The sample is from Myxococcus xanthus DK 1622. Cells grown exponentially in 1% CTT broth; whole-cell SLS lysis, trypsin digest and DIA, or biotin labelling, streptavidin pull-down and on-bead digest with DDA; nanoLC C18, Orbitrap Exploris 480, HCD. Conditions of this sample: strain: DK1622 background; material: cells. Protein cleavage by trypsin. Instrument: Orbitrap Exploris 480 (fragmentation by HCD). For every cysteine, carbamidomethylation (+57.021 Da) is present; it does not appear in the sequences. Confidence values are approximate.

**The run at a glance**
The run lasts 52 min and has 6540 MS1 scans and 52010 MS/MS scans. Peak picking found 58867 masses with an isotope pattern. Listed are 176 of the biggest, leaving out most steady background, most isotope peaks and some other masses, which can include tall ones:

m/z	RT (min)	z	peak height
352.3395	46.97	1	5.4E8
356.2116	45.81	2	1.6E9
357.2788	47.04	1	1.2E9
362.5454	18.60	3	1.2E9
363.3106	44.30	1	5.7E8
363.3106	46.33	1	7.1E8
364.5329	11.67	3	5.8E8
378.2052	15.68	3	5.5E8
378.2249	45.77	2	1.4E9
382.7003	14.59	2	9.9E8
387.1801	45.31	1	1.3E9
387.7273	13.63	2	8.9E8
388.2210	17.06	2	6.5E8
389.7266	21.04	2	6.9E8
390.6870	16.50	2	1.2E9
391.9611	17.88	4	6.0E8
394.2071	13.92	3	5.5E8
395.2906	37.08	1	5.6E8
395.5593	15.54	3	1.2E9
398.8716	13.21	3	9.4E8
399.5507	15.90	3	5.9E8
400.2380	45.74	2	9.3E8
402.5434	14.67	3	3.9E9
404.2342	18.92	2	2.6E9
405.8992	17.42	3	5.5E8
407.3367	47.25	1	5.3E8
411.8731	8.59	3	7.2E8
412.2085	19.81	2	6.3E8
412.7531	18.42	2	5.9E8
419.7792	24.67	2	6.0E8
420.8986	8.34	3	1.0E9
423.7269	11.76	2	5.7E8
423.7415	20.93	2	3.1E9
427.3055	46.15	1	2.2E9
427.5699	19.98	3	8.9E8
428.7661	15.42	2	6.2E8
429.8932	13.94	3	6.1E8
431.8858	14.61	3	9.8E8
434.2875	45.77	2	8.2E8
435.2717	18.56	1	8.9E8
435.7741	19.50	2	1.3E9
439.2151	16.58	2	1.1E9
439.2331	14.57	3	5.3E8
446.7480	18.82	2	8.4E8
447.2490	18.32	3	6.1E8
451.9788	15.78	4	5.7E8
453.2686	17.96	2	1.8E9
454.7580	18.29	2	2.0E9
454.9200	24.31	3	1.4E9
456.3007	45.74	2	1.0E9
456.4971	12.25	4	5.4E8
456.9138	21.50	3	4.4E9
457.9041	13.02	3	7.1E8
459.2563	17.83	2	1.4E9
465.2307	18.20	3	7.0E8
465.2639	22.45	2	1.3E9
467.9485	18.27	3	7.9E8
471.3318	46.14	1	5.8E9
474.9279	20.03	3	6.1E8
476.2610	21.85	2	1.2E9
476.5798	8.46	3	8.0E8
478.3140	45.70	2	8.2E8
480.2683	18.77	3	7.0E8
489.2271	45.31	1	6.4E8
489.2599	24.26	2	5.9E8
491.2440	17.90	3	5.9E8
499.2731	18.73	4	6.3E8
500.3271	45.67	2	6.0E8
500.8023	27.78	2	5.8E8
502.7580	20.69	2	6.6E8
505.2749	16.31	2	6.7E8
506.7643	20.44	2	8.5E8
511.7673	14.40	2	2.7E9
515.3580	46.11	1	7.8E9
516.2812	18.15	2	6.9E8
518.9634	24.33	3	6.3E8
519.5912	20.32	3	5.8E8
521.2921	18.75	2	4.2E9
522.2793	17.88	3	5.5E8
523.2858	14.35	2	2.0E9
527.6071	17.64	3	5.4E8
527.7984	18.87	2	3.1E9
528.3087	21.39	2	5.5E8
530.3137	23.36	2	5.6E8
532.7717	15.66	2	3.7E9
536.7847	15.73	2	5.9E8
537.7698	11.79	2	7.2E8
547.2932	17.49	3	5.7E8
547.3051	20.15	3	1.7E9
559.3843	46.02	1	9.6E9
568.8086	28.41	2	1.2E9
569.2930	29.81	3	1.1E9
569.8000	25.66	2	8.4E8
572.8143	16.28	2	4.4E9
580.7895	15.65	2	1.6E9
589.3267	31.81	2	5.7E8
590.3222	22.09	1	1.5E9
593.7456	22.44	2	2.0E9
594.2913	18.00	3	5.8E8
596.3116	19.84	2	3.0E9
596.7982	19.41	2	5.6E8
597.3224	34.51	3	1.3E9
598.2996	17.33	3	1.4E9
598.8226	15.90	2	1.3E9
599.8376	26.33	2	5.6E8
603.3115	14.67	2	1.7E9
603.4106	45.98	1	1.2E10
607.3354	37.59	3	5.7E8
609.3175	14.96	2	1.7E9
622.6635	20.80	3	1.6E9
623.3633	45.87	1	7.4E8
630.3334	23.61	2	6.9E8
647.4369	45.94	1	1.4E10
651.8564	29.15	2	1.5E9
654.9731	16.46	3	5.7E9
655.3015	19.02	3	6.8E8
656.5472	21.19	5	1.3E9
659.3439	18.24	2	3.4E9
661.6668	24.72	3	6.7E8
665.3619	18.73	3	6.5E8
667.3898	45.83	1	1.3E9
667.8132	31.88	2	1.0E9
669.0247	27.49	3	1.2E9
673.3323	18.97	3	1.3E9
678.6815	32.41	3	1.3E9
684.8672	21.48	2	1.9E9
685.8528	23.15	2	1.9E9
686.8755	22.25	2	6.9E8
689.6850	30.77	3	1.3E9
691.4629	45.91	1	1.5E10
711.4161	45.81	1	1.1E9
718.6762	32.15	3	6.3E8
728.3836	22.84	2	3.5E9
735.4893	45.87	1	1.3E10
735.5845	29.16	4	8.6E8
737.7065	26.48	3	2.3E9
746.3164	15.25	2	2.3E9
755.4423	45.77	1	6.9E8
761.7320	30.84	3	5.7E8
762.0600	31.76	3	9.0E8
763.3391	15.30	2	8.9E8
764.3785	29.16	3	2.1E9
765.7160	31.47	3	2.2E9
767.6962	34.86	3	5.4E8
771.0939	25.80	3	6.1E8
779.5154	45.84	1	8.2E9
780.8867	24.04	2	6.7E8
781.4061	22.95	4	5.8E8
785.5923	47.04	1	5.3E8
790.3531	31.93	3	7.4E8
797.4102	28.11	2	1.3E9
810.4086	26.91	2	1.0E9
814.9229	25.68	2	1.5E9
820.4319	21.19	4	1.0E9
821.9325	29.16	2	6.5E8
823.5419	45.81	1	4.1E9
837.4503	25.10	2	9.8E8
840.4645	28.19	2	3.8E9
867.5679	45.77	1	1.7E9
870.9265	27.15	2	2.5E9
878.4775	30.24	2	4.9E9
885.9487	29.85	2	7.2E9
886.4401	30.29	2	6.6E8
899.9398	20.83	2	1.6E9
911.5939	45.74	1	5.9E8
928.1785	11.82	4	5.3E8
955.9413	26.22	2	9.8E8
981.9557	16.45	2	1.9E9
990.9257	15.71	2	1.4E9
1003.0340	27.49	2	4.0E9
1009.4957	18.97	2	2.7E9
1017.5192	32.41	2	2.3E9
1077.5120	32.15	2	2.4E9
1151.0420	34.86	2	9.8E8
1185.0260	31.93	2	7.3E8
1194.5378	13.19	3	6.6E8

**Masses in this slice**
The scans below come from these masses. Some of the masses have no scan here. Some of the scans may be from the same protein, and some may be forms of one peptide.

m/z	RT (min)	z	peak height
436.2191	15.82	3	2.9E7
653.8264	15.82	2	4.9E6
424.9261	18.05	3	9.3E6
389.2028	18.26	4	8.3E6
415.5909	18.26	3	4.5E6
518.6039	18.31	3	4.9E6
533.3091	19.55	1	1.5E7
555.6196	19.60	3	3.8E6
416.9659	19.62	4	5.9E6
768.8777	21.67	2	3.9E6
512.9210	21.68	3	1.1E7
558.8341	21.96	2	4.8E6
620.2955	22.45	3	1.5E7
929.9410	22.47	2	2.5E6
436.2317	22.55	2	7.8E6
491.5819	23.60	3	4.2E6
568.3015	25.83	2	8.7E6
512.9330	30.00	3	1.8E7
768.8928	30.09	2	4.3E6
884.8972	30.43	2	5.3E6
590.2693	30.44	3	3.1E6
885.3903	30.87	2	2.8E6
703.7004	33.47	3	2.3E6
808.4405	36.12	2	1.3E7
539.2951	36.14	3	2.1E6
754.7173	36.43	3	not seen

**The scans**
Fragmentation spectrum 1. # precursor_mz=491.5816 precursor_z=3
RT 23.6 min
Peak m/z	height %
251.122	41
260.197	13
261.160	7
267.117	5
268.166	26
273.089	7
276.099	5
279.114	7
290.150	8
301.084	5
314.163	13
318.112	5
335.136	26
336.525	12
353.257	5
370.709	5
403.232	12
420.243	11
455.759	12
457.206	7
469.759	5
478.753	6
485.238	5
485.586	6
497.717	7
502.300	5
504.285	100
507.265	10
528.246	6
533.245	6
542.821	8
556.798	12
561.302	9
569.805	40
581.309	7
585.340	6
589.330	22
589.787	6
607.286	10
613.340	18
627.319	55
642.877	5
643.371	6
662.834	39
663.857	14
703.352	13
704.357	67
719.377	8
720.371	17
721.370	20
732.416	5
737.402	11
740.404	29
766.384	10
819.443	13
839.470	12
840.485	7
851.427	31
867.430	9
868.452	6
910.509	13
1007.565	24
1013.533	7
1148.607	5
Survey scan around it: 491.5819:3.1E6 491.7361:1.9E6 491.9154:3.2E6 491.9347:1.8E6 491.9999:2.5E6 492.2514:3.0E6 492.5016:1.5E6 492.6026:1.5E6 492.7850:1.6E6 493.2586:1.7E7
Putative peptide: NGYMPAVIHSIDR
Estimated confidence: 99%
Next best: none
Protein: Fic family protein (MXAN_2985, Q1D829)
Ions assigned: [(504.29, "y9^2+"), (627.32, "y5"), (569.81, "y10^2+"), (740.40, "y6"), (335.14, "b3"), (268.17, "PAV internal"), (1007.57, "y9"), (910.51, "y8"), (314.16, "y5^2+"), (403.23, "y3"), (839.47, "y7"), (455.76, "y8^2+"), (420.24, "y7^2+"), (290.15, "y2"), (485.59, "precursor-H2O^3+"), (370.71, "y6^2+"), (318.11, "b3-NH3")]
Probably co-isolated: MFDSVLDR (2+, m/z 491.74): b2 279.11, y4 502.30, y5 589.33, y6 704.36, y7 851.43

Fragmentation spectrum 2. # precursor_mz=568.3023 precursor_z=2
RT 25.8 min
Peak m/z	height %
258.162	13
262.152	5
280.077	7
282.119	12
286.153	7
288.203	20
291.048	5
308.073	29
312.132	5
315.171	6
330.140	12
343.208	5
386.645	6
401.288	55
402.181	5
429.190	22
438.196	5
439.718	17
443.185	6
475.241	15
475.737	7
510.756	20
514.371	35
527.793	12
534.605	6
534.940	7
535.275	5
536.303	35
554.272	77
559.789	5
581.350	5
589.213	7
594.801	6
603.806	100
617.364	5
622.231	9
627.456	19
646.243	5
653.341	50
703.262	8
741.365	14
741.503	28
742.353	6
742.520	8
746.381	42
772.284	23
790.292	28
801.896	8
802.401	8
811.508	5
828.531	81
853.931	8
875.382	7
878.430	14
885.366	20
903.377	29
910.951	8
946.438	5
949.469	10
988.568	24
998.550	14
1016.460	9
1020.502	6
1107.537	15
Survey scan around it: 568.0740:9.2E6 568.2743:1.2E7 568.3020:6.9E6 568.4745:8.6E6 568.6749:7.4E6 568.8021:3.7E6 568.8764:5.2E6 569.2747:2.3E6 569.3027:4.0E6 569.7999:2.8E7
Putative peptide: M[Oxidation]CSNLILLR
Estimated confidence: 99%
Next best: none
Protein: Fic family protein (MXAN_2985, Q1D829)
Ions assigned: [(828.53, "y7"), (401.29, "y3"), (536.30, "precursor-CH4SO^2+"), (514.37, "y4"), (308.07, "b2"), (741.50, "y6"), (988.57, "y8"), (288.20, "y2"), (627.46, "y5"), (622.23, "b5"), (280.08, "a2"), (811.51, "y7-NH3"), (559.79, "precursor-NH3^2+")]

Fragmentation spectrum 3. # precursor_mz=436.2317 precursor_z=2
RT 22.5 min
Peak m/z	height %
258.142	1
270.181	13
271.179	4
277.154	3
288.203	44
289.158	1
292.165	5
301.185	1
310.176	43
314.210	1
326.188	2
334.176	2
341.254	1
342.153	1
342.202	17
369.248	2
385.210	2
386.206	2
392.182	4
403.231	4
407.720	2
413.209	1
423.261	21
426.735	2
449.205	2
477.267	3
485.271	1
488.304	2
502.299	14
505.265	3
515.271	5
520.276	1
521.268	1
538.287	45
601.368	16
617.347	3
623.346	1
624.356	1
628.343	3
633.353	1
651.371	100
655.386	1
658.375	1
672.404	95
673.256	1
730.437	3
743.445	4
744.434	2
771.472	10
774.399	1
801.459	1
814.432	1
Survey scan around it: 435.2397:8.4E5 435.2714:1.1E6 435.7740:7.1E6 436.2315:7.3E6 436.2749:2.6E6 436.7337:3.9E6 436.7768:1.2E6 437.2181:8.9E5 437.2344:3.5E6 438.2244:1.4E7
Putative peptide: GYLDIYK
Estimated confidence: 99%
Next best: none
Protein: Fic family protein (MXAN_2985, Q1D829)
Ions assigned: [(651.37, "y5"), (538.29, "y4"), (310.18, "y2"), (423.26, "y3"), (342.20, "LDI internal"), (292.17, "y2-H2O"), (392.18, "YLD internal"), (277.15, "YL internal"), (505.27, "YLDI internal"), (334.18, "b3"), (407.72, "y6^2+"), (326.19, "y5^2+"), (449.21, "b4"), (520.28, "y4-H2O"), (814.43, "y6")]
Probably co-isolated: VVAVVDLR (2+, m/z 435.77): b3 270.18, y2 288.20, b4 369.25, y3 403.23, y4 502.30, y5 601.37, y6 672.40, y7 771.47

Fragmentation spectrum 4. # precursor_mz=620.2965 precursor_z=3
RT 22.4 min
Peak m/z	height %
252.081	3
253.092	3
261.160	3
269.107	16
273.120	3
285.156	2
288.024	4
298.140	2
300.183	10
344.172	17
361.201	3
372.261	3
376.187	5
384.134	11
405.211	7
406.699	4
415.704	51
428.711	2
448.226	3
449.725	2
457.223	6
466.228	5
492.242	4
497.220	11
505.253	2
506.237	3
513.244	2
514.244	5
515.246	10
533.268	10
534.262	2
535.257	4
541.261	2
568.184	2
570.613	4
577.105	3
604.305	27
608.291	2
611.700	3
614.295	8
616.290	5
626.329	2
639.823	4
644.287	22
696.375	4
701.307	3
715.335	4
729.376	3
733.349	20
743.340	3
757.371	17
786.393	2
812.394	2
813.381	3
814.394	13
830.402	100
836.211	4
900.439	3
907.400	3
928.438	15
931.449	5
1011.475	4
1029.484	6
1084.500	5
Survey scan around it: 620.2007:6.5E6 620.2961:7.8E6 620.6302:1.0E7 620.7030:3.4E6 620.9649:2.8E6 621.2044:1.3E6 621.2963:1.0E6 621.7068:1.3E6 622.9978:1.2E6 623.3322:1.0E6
Putative peptide: MHDLFLGNTPEAQTER
Estimated confidence: 99%
Next best: none
Protein: Fic family protein (MXAN_2985, Q1D829)
Ions assigned: [(830.40, "y7"), (415.70, "y7^2+"), (604.31, "y5"), (644.29, "b5"), (733.35, "y6"), (757.37, "b6"), (269.11, "b2"), (928.44, "b8"), (814.39, "b7"), (497.22, "b4"), (384.13, "b3"), (533.27, "y4"), (515.25, "b9^2+"), (614.30, "precursor-H2O^3+"), (405.21, "y3"), (1029.48, "b9"), (457.22, "y8-H2O^2+"), (466.23, "y8^2+"), (514.24, "y9-H2O^2+"), (376.19, "DLF internal"), (931.45, "y8"), (616.29, "a5"), (1084.50, "y10-H2O"), (715.34, "y6-H2O"), (1011.48, "b9-H2O"), (406.70, "y7-H2O^2+"), (729.38, "y13-H2O^2+"), (813.38, "y7-NH3"), (506.24, "b9-H2O^2+"), (253.09, "HD internal"), (273.12, "GNT internal"), (900.44, "a8"), (261.16, "LF internal"), (812.39, "y7-H2O"), (786.39, "a7"), (298.14, "PEA internal"), (285.16, "LGN internal"), (513.24, "HDLF internal")]

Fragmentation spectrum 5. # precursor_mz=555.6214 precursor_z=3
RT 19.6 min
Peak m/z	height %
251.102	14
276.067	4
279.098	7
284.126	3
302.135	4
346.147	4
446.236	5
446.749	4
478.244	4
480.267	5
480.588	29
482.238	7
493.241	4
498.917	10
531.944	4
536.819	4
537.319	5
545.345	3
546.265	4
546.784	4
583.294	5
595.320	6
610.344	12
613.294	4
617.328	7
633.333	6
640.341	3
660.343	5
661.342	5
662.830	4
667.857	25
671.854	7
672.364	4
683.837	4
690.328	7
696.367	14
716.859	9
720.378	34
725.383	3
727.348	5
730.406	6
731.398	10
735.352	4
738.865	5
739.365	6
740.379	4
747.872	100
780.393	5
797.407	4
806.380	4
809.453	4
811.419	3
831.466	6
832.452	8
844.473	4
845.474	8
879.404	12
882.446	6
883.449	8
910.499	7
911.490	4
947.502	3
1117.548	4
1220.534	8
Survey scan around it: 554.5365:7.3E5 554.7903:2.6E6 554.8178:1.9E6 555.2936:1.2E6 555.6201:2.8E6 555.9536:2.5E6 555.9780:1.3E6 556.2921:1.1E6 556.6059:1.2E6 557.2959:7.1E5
Putative peptide: AVCDFIREEAAGAKK
Estimated confidence: 99%
Next best: none
Protein: Fic family protein (MXAN_2985, Q1D829)
Ions assigned: [(747.87, "y13^2+"), (667.86, "y12^2+"), (610.34, "y11^2+"), (498.92, "y13^3+"), (739.37, "y13-NH3^2+"), (738.87, "y13-H2O^2+"), (480.27, "y9^2+"), (797.41, "y14^2+"), (531.94, "y14^3+"), (545.35, "y6")]

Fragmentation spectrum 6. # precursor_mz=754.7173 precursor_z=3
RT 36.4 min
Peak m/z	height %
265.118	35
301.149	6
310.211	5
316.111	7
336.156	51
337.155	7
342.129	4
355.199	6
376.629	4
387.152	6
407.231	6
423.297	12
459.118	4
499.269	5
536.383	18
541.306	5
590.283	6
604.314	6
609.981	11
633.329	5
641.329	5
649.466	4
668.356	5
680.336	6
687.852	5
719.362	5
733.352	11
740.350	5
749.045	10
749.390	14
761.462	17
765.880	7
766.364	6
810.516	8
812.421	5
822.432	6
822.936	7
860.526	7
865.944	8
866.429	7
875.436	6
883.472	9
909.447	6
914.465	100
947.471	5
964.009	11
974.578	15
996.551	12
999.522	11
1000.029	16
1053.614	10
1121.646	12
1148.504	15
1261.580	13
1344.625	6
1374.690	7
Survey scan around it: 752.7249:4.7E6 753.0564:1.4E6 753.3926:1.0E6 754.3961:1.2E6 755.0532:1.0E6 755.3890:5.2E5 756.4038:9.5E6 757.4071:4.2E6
Putative peptide: TYAVPSIGVLLHDTDEFTQR
Estimated confidence: 99%
Next best: none
Protein: ER-bound oxygenase mpaB/mpaB'/Rubber oxygenase catalytic domain-containing protein (MXAN_0699, Q1DEF6)
Ions assigned: [(914.47, "y16^2+"), (336.16, "b3"), (265.12, "b2"), (1000.03, "y18^2+ isotope"), (1148.50, "y9"), (1261.58, "y10"), (964.01, "y17^2+"), (999.52, "y18^2+"), (749.05, "precursor-NH3^3+"), (865.94, "y15^2+"), (1374.69, "y11"), (822.94, "y14^2+ isotope"), (765.88, "y13^2+"), (355.20, "AVPS internal"), (680.34, "y5"), (822.43, "y14^2+")]

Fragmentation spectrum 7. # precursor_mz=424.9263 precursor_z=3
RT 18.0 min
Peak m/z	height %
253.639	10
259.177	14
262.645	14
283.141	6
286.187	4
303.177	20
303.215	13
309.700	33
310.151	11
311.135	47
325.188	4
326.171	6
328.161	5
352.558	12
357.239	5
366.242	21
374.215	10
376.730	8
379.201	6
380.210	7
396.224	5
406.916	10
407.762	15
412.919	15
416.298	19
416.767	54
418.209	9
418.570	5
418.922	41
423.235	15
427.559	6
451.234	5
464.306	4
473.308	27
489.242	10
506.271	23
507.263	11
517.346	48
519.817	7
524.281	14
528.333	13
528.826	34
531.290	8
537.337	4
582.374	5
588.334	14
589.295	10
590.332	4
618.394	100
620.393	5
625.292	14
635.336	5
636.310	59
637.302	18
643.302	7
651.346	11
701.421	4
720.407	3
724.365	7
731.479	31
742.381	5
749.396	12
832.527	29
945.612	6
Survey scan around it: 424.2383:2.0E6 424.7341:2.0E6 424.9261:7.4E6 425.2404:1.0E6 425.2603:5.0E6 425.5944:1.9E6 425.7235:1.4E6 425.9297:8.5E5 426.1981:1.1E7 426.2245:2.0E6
Putative peptide: QAQITLTTIKR
Estimated confidence: 99%
Next best: none
Protein: Fic family protein (MXAN_2985, Q1D829)
Ions assigned: [(618.39, "y5"), (416.77, "y7^2+"), (517.35, "y4"), (311.14, "b3-NH3"), (418.92, "precursor-H2O^3+"), (528.83, "y9-NH3^2+"), (309.70, "y5^2+"), (731.48, "y6"), (832.53, "y7"), (473.31, "y8^2+"), (366.24, "y6^2+"), (416.30, "y3"), (423.24, "b4-H2O"), (407.76, "y7-H2O^2+"), (524.28, "b5-H2O"), (259.18, "y4^2+"), (303.22, "y2"), (528.33, "y9-H2O^2+"), (310.15, "b3-H2O"), (945.61, "y8"), (357.24, "y6-H2O^2+"), (328.16, "b3"), (464.31, "y8-H2O^2+"), (537.34, "y9^2+"), (286.19, "y2-NH3")]

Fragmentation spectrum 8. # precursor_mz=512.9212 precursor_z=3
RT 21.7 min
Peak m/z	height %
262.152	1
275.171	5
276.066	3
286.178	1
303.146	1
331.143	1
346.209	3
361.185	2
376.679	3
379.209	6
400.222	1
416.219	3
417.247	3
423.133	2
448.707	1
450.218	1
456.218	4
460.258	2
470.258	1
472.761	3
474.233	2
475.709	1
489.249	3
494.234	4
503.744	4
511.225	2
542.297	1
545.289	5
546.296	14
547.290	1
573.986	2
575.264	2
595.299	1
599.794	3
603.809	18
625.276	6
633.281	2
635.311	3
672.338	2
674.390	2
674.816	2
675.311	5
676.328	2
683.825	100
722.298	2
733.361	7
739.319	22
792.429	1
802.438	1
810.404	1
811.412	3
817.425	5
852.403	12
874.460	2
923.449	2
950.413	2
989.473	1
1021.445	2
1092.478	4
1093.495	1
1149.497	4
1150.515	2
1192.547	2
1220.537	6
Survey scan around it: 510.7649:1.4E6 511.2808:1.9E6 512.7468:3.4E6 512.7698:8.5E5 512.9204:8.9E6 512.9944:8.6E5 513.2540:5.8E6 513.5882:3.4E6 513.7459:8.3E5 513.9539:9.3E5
Compared with scan 5, this peptide measures about 128.10 Da lighter. Moved by the same mass, divided by the ion's charge: scan 5's y6 to 417.25 (y5 here), y9^2+ to 416.22 (y8^2+ here), y12^2+ to 603.81 (y11^2+ here), y13^2+ to 683.83 (y12^2+ here), y13^3+ to 456.22 (y12^3+ here).
Putative peptide: AVCDFIREEAAGAK
Estimated confidence: 99%
Next best: none
Protein: Fic family protein (MXAN_2985, Q1D829)
Ions assigned: [(683.83, "y12^2+"), (603.81, "y11^2+"), (733.36, "y13^2+"), (275.17, "y3"), (675.31, "y12-NH3^2+"), (456.22, "y12^3+"), (276.07, "CD internal"), (416.22, "y8^2+"), (346.21, "y4"), (472.76, "y9^2+"), (417.25, "y5"), (423.13, "CDF internal"), (674.82, "y12-H2O^2+"), (400.22, "y5-NH3"), (303.15, "a3"), (595.30, "y11-NH3^2+"), (331.14, "b3")]

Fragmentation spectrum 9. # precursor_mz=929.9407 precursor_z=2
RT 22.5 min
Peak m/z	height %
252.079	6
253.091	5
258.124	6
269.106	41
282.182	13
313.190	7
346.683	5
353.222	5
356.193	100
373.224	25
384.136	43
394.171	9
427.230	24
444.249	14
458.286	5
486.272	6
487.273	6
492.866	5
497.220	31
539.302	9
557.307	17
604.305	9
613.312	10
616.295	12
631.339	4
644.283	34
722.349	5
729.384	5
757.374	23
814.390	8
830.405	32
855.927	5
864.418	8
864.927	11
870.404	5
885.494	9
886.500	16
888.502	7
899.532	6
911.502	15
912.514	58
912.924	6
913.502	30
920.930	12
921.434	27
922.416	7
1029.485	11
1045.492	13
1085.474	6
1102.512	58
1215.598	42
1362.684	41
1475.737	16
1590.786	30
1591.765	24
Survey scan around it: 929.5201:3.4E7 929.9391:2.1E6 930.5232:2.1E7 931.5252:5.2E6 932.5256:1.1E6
Same neutral mass as scan 4, at another charge and at about the same time. The peaks in common include scan 4's b3, b4, b5, b6, b7, b9, y5 and y7.
Putative peptide: MHDLFLGNTPEAQTER
Estimated confidence: 99%
Next best: none
Protein: Fic family protein (MXAN_2985, Q1D829)
Ions assigned: [(1102.51, "y10"), (384.14, "b3"), (1215.60, "y11"), (269.11, "b2"), (1362.68, "y12"), (644.28, "b5"), (830.41, "y7"), (497.22, "b4"), (1590.79, "y14"), (921.43, "precursor-NH3^2+"), (757.37, "b6"), (1475.74, "y13"), (1045.49, "y9"), (920.93, "precursor-H2O^2+"), (616.30, "a5"), (864.93, "y15^2+ isotope"), (1029.49, "b9"), (604.31, "y5"), (814.39, "b7"), (864.42, "y15^2+"), (1085.47, "y10-NH3"), (729.38, "y13-H2O^2+"), (253.09, "HD internal")]

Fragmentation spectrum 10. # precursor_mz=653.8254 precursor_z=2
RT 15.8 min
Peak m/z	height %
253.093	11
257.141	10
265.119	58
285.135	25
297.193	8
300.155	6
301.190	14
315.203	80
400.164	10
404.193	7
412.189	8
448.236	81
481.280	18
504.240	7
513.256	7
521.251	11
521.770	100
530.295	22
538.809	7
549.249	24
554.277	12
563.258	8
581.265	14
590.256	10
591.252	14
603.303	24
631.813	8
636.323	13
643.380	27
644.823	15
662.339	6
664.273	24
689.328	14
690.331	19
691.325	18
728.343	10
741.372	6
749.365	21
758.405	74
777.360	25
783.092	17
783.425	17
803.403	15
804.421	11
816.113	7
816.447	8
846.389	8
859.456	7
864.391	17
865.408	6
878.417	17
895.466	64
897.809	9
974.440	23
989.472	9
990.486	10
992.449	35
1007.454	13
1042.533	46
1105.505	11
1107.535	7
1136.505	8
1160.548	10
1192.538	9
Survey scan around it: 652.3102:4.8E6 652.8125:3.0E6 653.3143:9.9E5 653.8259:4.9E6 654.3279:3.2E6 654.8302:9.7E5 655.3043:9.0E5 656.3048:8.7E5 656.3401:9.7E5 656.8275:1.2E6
Putative peptide: TYFHDISQPAK
Estimated confidence: 99%
Next best: none
Protein: Fic family protein (MXAN_2985, Q1D829)
Ions assigned: [(521.77, "y9^2+"), (448.24, "y8^2+"), (315.20, "y3"), (758.41, "y7"), (895.47, "y8"), (265.12, "b2"), (1042.53, "y9"), (992.45, "b8"), (643.38, "y6"), (285.14, "FH internal"), (777.36, "b6"), (549.25, "b4"), (603.30, "y10^2+"), (664.27, "b5"), (974.44, "b8-H2O"), (530.30, "y5"), (749.37, "a6"), (864.39, "b7"), (644.82, "precursor-H2O^2+"), (253.09, "HD internal"), (521.25, "a4"), (1160.55, "b10"), (257.14, "y5-NH3^2+"), (400.16, "FHD internal"), (412.19, "b3"), (297.19, "y3-H2O"), (513.26, "y9-NH3^2+")]

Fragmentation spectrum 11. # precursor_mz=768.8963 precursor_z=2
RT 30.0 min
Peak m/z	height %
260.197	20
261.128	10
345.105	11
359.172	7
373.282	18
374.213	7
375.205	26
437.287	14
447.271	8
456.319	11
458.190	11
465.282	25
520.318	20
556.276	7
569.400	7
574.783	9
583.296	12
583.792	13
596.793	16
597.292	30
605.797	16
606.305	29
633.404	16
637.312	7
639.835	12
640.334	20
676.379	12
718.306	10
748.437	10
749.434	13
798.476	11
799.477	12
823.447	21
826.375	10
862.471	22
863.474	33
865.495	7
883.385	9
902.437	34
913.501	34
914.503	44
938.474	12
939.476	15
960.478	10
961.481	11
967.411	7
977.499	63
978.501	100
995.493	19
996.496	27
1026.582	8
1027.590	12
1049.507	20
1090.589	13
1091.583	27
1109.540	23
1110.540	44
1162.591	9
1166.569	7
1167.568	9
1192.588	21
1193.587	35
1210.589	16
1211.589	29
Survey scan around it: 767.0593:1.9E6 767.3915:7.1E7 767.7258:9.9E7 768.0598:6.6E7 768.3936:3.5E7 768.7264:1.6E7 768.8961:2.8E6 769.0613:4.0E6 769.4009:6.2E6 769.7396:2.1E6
Putative peptide: FVQIFPFTEHSGK
Estimated confidence: 90%
Next best: none
Protein: Fic family protein (MXAN_2985, Q1D829)
Ions assigned: [(902.44, "y8"), (375.21, "b3"), (1049.51, "y9"), (1162.59, "y10"), (637.31, "y11-NH3^2+")]

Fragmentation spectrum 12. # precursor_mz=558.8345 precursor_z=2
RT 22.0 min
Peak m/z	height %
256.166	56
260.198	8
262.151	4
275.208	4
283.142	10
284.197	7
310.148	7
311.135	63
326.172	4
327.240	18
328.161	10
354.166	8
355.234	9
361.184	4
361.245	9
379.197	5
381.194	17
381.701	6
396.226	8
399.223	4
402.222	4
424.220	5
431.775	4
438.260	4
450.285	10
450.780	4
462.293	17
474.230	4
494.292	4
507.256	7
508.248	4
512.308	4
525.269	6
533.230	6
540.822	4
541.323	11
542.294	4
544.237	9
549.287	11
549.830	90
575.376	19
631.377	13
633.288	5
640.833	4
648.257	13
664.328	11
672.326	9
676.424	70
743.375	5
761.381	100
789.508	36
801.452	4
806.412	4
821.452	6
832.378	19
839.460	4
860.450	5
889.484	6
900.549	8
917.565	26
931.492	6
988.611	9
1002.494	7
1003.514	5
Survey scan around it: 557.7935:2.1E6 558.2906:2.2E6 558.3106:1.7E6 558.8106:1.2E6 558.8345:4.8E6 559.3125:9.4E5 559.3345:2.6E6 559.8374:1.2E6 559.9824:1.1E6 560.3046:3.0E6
Compared with scan 7, this peptide measures about 156.10 Da lighter. Recurring here: that scan's b3. Shifted by that mass: scan 7's y3 to 260.20 (y2 here), y4 to 361.25 (y3 here), y5 to 462.29 (y4 here), y6 to 575.38 (y5 here), y7 to 676.42 (y6 here).
Putative peptide: QAQITLTTIK
Estimated confidence: 99%
Next best: none
Protein: Fic family protein (MXAN_2985, Q1D829)
Ions assigned: [(549.83, "precursor-H2O^2+"), (676.42, "y6"), (311.14, "b3-NH3"), (789.51, "y7"), (917.57, "y8"), (575.38, "y5"), (462.29, "y4"), (450.29, "y8-H2O^2+"), (328.16, "b3"), (988.61, "y9"), (361.25, "y3"), (900.55, "y8-NH3"), (260.20, "y2"), (310.15, "b3-H2O"), (525.27, "b5-NH3"), (424.22, "b4-NH3"), (839.46, "b8-H2O"), (542.29, "b5")]

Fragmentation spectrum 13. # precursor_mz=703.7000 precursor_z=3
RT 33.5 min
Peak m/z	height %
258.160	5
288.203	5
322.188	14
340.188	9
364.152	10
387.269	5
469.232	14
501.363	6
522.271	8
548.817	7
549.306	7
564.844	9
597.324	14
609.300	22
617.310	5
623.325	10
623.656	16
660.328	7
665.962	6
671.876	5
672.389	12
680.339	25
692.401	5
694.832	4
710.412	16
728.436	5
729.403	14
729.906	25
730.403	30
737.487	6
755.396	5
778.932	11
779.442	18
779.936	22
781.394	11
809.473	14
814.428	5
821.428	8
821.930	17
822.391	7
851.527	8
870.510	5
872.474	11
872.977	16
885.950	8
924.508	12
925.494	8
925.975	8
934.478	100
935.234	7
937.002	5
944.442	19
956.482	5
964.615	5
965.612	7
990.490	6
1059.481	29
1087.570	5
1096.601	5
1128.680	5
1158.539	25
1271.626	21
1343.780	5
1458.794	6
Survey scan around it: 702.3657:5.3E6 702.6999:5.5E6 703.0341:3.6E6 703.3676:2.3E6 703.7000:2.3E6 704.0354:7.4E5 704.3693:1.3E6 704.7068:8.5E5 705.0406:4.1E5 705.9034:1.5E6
Putative peptide: IQPELEKLVDYTASAEFR
Estimated confidence: 99%
Next best: none
Protein: Fic family protein (MXAN_2985, Q1D829)
Ions assigned: [(934.48, "y16^2+"), (1059.48, "y9"), (1158.54, "y10"), (680.34, "y6"), (609.30, "y5"), (1271.63, "y11"), (944.44, "y8"), (623.66, "y16^3+ isotope"), (710.41, "PELEKL internal"), (322.19, "y2"), (597.32, "PELEK internal"), (469.23, "PELE internal"), (781.39, "y7"), (623.33, "y16^3+"), (340.19, "PEL internal"), (821.43, "y14^2+"), (925.98, "y16-NH3^2+"), (522.27, "y4"), (885.95, "y15^2+")]

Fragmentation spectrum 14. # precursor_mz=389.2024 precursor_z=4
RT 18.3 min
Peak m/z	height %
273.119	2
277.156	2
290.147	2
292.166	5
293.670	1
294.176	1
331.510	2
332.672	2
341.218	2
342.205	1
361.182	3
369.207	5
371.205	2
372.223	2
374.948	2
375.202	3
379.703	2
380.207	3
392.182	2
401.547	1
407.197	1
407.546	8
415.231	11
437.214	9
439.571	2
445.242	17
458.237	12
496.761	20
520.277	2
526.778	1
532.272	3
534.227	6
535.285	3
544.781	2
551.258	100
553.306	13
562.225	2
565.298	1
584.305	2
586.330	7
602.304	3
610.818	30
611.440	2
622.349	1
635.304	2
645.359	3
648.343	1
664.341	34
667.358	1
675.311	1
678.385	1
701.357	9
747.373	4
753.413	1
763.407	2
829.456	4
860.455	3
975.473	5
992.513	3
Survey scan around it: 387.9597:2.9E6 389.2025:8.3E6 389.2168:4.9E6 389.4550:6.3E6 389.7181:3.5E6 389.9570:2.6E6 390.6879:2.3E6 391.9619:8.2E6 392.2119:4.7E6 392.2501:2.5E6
Putative peptide: GYLDIYKDKPDAR
Estimated confidence: 90%
Next best: none
Protein: Fic family protein (MXAN_2985, Q1D829)
Ions assigned: [(610.82, "y10^2+"), (496.76, "y8^2+"), (445.24, "y11^3+"), (553.31, "y9^2+"), (458.24, "y4"), (415.23, "y7^2+"), (701.36, "y6"), (407.55, "y10^3+"), (586.33, "y5"), (292.17, "YK internal"), (369.21, "y9^3+"), (829.46, "y7"), (361.18, "y3"), (992.51, "y8"), (535.29, "YKDK internal"), (602.30, "y10-NH3^2+"), (331.51, "y8^3+"), (372.22, "KDK internal"), (277.16, "y7^3+"), (392.18, "YLD internal"), (520.28, "DIYK internal"), (374.95, "y12^4+"), (342.21, "LDI internal"), (667.36, "y11^2+"), (293.67, "y5^2+")]

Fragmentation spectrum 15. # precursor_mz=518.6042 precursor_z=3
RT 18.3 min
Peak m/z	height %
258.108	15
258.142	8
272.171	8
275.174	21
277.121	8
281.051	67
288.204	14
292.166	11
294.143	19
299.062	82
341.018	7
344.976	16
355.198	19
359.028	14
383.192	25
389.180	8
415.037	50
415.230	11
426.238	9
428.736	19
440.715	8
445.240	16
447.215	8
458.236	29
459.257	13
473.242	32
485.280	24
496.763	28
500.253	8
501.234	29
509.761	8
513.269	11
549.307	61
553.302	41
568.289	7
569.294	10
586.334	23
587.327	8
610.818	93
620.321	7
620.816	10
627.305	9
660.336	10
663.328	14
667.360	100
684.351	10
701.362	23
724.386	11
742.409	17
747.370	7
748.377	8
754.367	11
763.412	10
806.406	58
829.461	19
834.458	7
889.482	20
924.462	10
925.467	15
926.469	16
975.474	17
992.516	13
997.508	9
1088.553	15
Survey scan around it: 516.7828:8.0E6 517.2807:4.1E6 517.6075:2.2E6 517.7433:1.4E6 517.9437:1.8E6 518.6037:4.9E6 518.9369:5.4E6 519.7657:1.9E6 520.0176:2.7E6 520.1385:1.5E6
The same neutral mass as scan 14, in a different charge state and at about the same time. The peaks in common include scan 14's y7, y7^2+, y8, y8^2+, y9^2+, y10^2+, y11^2+ and y11^3+.
Putative peptide: GYLDIYKDKPDAR
Estimated confidence: 99%
Next best: none
Protein: Fic family protein (MXAN_2985, Q1D829)
Ions assigned: [(667.36, "y11^2+"), (610.82, "y10^2+"), (553.30, "y9^2+"), (458.24, "y4"), (496.76, "y8^2+"), (586.33, "y5"), (701.36, "y6"), (829.46, "y7"), (445.24, "y11^3+"), (992.52, "y8"), (415.23, "y7^2+")]

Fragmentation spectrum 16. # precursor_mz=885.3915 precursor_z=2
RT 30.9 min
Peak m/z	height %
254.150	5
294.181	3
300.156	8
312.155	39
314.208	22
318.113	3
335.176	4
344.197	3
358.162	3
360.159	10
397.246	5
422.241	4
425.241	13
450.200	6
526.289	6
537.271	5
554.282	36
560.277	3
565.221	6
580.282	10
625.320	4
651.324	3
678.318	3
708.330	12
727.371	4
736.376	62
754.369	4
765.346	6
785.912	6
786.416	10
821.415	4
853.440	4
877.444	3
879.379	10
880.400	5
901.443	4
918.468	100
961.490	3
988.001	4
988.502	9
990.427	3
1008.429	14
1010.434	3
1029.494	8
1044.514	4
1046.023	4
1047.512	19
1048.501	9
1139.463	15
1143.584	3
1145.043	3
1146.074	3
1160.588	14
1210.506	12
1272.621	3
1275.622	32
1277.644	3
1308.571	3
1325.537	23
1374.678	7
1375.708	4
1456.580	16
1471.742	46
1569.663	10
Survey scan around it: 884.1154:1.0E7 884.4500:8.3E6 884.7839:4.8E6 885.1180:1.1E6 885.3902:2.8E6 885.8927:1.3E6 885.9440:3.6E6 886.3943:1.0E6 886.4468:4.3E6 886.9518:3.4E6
Putative peptide: TVLMDAMENSLDN[Deamidated]GMK
Estimated confidence: 98%
Next best: none
Protein: Fic family protein (MXAN_2985, Q1D829)
Ions assigned: [(1325.54, "y12"), (314.21, "b3"), (1456.58, "y13"), (1139.46, "y10"), (1008.43, "y9"), (1210.51, "y11"), (879.38, "y8"), (1569.66, "y14"), (360.16, "LMD internal"), (765.35, "y7"), (565.22, "y5"), (450.20, "y4"), (335.18, "y3"), (318.11, "MDA internal"), (678.32, "y6"), (990.43, "y9-H2O"), (560.28, "b5")]

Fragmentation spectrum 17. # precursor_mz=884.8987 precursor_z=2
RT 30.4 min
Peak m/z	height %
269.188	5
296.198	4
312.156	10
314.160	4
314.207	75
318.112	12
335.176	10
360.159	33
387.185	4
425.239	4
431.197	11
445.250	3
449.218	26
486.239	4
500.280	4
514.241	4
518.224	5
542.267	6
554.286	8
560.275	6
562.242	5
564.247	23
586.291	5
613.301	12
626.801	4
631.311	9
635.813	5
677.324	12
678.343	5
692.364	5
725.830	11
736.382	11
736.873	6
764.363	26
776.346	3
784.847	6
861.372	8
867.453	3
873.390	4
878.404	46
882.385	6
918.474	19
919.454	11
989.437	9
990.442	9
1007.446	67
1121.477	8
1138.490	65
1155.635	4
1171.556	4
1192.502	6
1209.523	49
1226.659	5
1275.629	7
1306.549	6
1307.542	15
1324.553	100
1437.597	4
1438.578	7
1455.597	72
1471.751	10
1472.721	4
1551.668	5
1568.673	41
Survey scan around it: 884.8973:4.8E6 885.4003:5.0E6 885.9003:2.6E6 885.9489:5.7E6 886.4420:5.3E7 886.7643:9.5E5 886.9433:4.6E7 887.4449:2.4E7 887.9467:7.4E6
Relative to scan 16, this peptide measures about 0.99 Da lighter. The peaks in common include that scan's b3, b5 and y3. Shifted by that mass: that scan's y4 to 449.22, y5 to 564.25, y6 to 677.32, y7 to 764.36, y8 to 878.40.
Putative peptide: TVLMDAMENSLDNGMK
Estimated confidence: 99%
Next best: none
Protein: Fic family protein (MXAN_2985, Q1D829)
Ions assigned: [(1324.55, "y12"), (314.21, "b3"), (1455.60, "y13"), (1007.45, "y9"), (1138.49, "y10"), (1209.52, "y11"), (878.40, "y8"), (1568.67, "y14"), (360.16, "LMD internal"), (764.36, "y7"), (449.22, "y4"), (564.25, "y5"), (1307.54, "y12-NH3"), (318.11, "MDA internal"), (613.30, "b6-H2O"), (677.32, "y6"), (431.20, "y8-NH3^2+"), (335.18, "y3"), (990.44, "y9-H2O isotope"), (631.31, "b6"), (989.44, "y9-H2O"), (861.37, "y8-NH3"), (1438.58, "y13-NH3"), (784.85, "y14^2+"), (542.27, "b5-H2O"), (560.28, "b5"), (1306.55, "y12-H2O"), (1192.50, "y11-NH3"), (1551.67, "y14-NH3"), (1437.60, "y13-H2O"), (873.39, "b8-H2O"), (296.20, "b3-H2O"), (445.25, "b4")]

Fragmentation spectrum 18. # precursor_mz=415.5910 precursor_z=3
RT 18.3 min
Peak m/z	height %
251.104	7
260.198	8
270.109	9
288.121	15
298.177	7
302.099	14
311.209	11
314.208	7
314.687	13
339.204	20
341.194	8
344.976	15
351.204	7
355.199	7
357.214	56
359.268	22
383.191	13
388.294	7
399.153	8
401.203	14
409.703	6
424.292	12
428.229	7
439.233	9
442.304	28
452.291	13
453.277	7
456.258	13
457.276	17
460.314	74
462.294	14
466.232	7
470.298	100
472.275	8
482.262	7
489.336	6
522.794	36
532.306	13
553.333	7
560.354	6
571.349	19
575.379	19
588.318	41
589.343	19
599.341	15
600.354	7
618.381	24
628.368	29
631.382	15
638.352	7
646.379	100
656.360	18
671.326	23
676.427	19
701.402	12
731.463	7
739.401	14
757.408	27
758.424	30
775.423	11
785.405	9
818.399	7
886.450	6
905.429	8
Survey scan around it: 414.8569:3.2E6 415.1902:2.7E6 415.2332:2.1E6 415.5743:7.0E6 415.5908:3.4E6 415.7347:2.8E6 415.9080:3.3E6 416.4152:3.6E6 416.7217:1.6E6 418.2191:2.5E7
Against scan 12, the neutral mass is about 128.10 Da heavier. The peaks in common include that scan's y2, y4, y5 and y6. Moved by the same mass: scan 12's b3 to 456.26 (b4 here).
Putative peptide: KQAQITLTTIK
Estimated confidence: 90%
Next best: none
Protein: Fic family protein (MXAN_2985, Q1D829)
Ions assigned: [(676.43, "y6"), (575.38, "y5"), (462.29, "y4"), (456.26, "b4"), (439.23, "b4-NH3"), (260.20, "y2")]

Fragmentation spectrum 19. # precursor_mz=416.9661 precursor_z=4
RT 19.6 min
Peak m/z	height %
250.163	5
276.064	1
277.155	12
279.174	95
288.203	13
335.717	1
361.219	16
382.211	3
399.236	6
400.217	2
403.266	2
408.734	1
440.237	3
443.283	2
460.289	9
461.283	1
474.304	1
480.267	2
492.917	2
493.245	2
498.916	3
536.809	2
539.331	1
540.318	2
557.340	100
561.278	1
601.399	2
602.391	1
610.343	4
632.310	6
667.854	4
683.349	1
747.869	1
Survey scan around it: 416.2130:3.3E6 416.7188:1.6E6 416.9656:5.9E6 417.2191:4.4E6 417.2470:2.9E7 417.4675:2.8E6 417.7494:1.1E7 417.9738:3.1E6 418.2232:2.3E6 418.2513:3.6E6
The same neutral mass as scan 5, at another charge and at about the same time. Shared peaks include that scan's y9^2+, y11^2+, y12^2+, y13^2+ and y13^3+.
Putative peptide: AVCDFIREEAAGAKK
Estimated confidence: 90%
Next best: none
Protein: Fic family protein (MXAN_2985, Q1D829)
Ions assigned: [(610.34, "y11^2+"), (667.85, "y12^2+"), (498.92, "y13^3+"), (480.27, "y9^2+"), (536.81, "y10^2+"), (403.27, "y4"), (747.87, "y13^2+"), (474.30, "y5")]

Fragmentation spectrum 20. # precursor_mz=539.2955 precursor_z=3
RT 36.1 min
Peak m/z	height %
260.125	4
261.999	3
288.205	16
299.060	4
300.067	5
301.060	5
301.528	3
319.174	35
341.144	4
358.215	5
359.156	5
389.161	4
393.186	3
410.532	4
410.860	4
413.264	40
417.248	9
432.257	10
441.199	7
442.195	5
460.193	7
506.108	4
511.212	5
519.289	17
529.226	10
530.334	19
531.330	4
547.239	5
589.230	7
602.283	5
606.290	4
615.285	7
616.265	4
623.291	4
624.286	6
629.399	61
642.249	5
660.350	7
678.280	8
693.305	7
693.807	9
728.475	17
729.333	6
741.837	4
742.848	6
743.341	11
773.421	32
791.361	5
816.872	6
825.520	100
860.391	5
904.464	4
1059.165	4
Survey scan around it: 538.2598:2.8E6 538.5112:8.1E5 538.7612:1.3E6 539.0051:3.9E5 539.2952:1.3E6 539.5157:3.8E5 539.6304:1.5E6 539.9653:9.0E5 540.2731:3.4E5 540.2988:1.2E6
Putative peptide: TSAEASMIPVVLEIR
Estimated confidence: 99%
Next best: none
Protein: Fic family protein (MXAN_2985, Q1D829)
Ions assigned: [(825.52, "y7"), (629.40, "y5"), (413.26, "y7^2+"), (530.33, "y4"), (728.48, "y6"), (288.21, "y2"), (529.23, "b6-H2O"), (417.25, "y3"), (678.28, "b7"), (547.24, "b6"), (442.20, "b5-H2O"), (791.36, "b8"), (359.16, "SAEA internal"), (260.13, "b3"), (389.16, "b4")]

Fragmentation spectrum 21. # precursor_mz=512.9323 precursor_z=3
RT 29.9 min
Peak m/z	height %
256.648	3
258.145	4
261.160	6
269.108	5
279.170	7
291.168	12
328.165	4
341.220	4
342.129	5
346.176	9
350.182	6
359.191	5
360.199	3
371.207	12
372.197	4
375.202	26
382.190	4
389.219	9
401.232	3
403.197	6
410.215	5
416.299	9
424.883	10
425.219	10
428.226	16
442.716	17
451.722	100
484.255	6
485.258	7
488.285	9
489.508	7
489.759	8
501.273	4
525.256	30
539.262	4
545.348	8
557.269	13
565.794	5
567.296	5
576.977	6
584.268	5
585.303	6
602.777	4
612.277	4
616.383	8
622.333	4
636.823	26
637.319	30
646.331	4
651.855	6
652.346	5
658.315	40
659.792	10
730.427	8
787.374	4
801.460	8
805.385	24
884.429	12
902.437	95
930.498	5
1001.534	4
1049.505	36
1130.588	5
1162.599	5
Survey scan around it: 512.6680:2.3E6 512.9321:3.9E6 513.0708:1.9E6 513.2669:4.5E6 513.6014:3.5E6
The same neutral mass as scan 11, in a different charge state and at about the same time. Recurring here: scan 11's b3, y8, y9 and y10.
Putative peptide: FVQIFPFTEHSGK
Estimated confidence: 99%
Next best: none
Protein: Fic family protein (MXAN_2985, Q1D829)
Ions assigned: [(451.72, "y8^2+"), (902.44, "y8"), (658.32, "y6"), (1049.51, "y9"), (525.26, "y9^2+"), (637.32, "y11-NH3^2+"), (636.82, "y11-H2O^2+"), (375.20, "b3"), (805.39, "y7"), (442.72, "y8-H2O^2+"), (428.23, "y4"), (557.27, "y5"), (884.43, "y8-H2O"), (291.17, "y3"), (389.22, "QIF internal"), (488.29, "b4"), (346.18, "PFT internal"), (403.20, "y7^2+"), (261.16, "IF internal"), (1162.60, "y10"), (410.22, "y4-H2O"), (341.22, "VQI internal"), (787.37, "y7-H2O"), (539.26, "y5-H2O"), (328.17, "PFT-H2O internal"), (612.28, "PFTEH internal")]

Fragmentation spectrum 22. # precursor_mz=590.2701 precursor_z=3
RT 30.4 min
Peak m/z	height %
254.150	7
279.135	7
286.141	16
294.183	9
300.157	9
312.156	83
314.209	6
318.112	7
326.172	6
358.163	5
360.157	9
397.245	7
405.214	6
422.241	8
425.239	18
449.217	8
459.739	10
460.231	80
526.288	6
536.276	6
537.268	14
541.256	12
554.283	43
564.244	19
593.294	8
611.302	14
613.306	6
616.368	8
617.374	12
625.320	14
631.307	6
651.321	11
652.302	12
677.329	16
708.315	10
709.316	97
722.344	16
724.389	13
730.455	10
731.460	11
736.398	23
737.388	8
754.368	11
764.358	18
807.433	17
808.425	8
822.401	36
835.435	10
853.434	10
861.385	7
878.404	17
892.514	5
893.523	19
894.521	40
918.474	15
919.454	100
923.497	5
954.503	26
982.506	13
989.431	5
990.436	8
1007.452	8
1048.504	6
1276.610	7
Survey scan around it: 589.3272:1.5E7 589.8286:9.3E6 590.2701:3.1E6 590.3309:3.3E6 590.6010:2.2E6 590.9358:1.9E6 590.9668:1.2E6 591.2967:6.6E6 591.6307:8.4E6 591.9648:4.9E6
Same neutral mass as scan 17, in a different charge state and at about the same time. Shared peaks include that scan's b3, b6, y4, y5, y6, y7, y8 and y9.
Putative peptide: TVLMDAMENSLDNGMK
Estimated confidence: 90%
Next best: none
Protein: Fic family protein (MXAN_2985, Q1D829)
Ions assigned: [(564.24, "y5"), (764.36, "y7"), (878.40, "y8"), (677.33, "y6"), (449.22, "y4"), (1007.45, "y9"), (990.44, "y9-NH3"), (861.39, "y8-NH3"), (314.21, "b3"), (631.31, "b6"), (613.31, "b6-H2O"), (989.43, "y9-H2O")]
Probably co-isolated: EAVPVDLEPLGNDQFK (3+, m/z 590.97): y2 294.18, b3 300.16, y3 422.24, y4 537.27, b6 611.30, b7 724.39, b8 853.43, y8 918.47

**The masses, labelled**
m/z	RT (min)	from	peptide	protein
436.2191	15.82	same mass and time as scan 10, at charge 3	TYFHDISQPAK	Fic family protein (Q1D829)
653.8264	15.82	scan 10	TYFHDISQPAK	Fic family protein (Q1D829)
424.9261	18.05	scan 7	QAQITLTTIKR	Fic family protein (Q1D829)
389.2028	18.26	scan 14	GYLDIYKDKPDAR	Fic family protein (Q1D829)
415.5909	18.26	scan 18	KQAQITLTTIK	Fic family protein (Q1D829)
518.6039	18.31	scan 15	GYLDIYKDKPDAR	Fic family protein (Q1D829)
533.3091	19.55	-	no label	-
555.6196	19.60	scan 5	AVCDFIREEAAGAKK	Fic family protein (Q1D829)
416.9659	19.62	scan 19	AVCDFIREEAAGAKK	Fic family protein (Q1D829)
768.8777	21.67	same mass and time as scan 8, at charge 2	AVCDFIREEAAGAK	Fic family protein (Q1D829)
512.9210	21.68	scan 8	AVCDFIREEAAGAK	Fic family protein (Q1D829)
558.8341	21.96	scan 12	QAQITLTTIK	Fic family protein (Q1D829)
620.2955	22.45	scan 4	MHDLFLGNTPEAQTER	Fic family protein (Q1D829)
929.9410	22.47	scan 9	MHDLFLGNTPEAQTER	Fic family protein (Q1D829)
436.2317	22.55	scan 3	GYLDIYK	Fic family protein (Q1D829)
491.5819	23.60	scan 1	NGYMPAVIHSIDR	Fic family protein (Q1D829)
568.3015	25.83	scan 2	M[Oxidation]CSNLILLR	Fic family protein (Q1D829)
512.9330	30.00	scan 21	FVQIFPFTEHSGK	Fic family protein (Q1D829)
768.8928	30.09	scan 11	FVQIFPFTEHSGK	Fic family protein (Q1D829)
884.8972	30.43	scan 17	TVLMDAMENSLDNGMK	Fic family protein (Q1D829)
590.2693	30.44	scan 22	TVLMDAMENSLDNGMK	Fic family protein (Q1D829)
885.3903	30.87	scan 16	TVLMDAMENSLDN[Deamidated]GMK	Fic family protein (Q1D829)
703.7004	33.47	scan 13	IQPELEKLVDYTASAEFR	Fic family protein (Q1D829)
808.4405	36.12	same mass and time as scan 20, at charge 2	TSAEASMIPVVLEIR	Fic family protein (Q1D829)
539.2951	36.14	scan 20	TSAEASMIPVVLEIR	Fic family protein (Q1D829)
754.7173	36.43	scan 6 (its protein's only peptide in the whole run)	TYAVPSIGVLLHDTDEFTQR	ER-bound oxygenase mpaB/mpaB'/Rubber oxygenase catalytic domain-containing protein (Q1DEF6) (rests on one peptide)

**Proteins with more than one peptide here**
- Scans 1, 2, 3, 4, 5, 7, 8, 9, 10, 11, 12, 13, 14, 15, 16, 17, 18, 19, 20, 21 and 22: 15 peptides of Fic family protein (MXAN_2985, Q1D829). These scans cover residues 56-68, 104-118, 122-163, 194-222, 237-249, 253-274 and 290-305 of its 319 residues.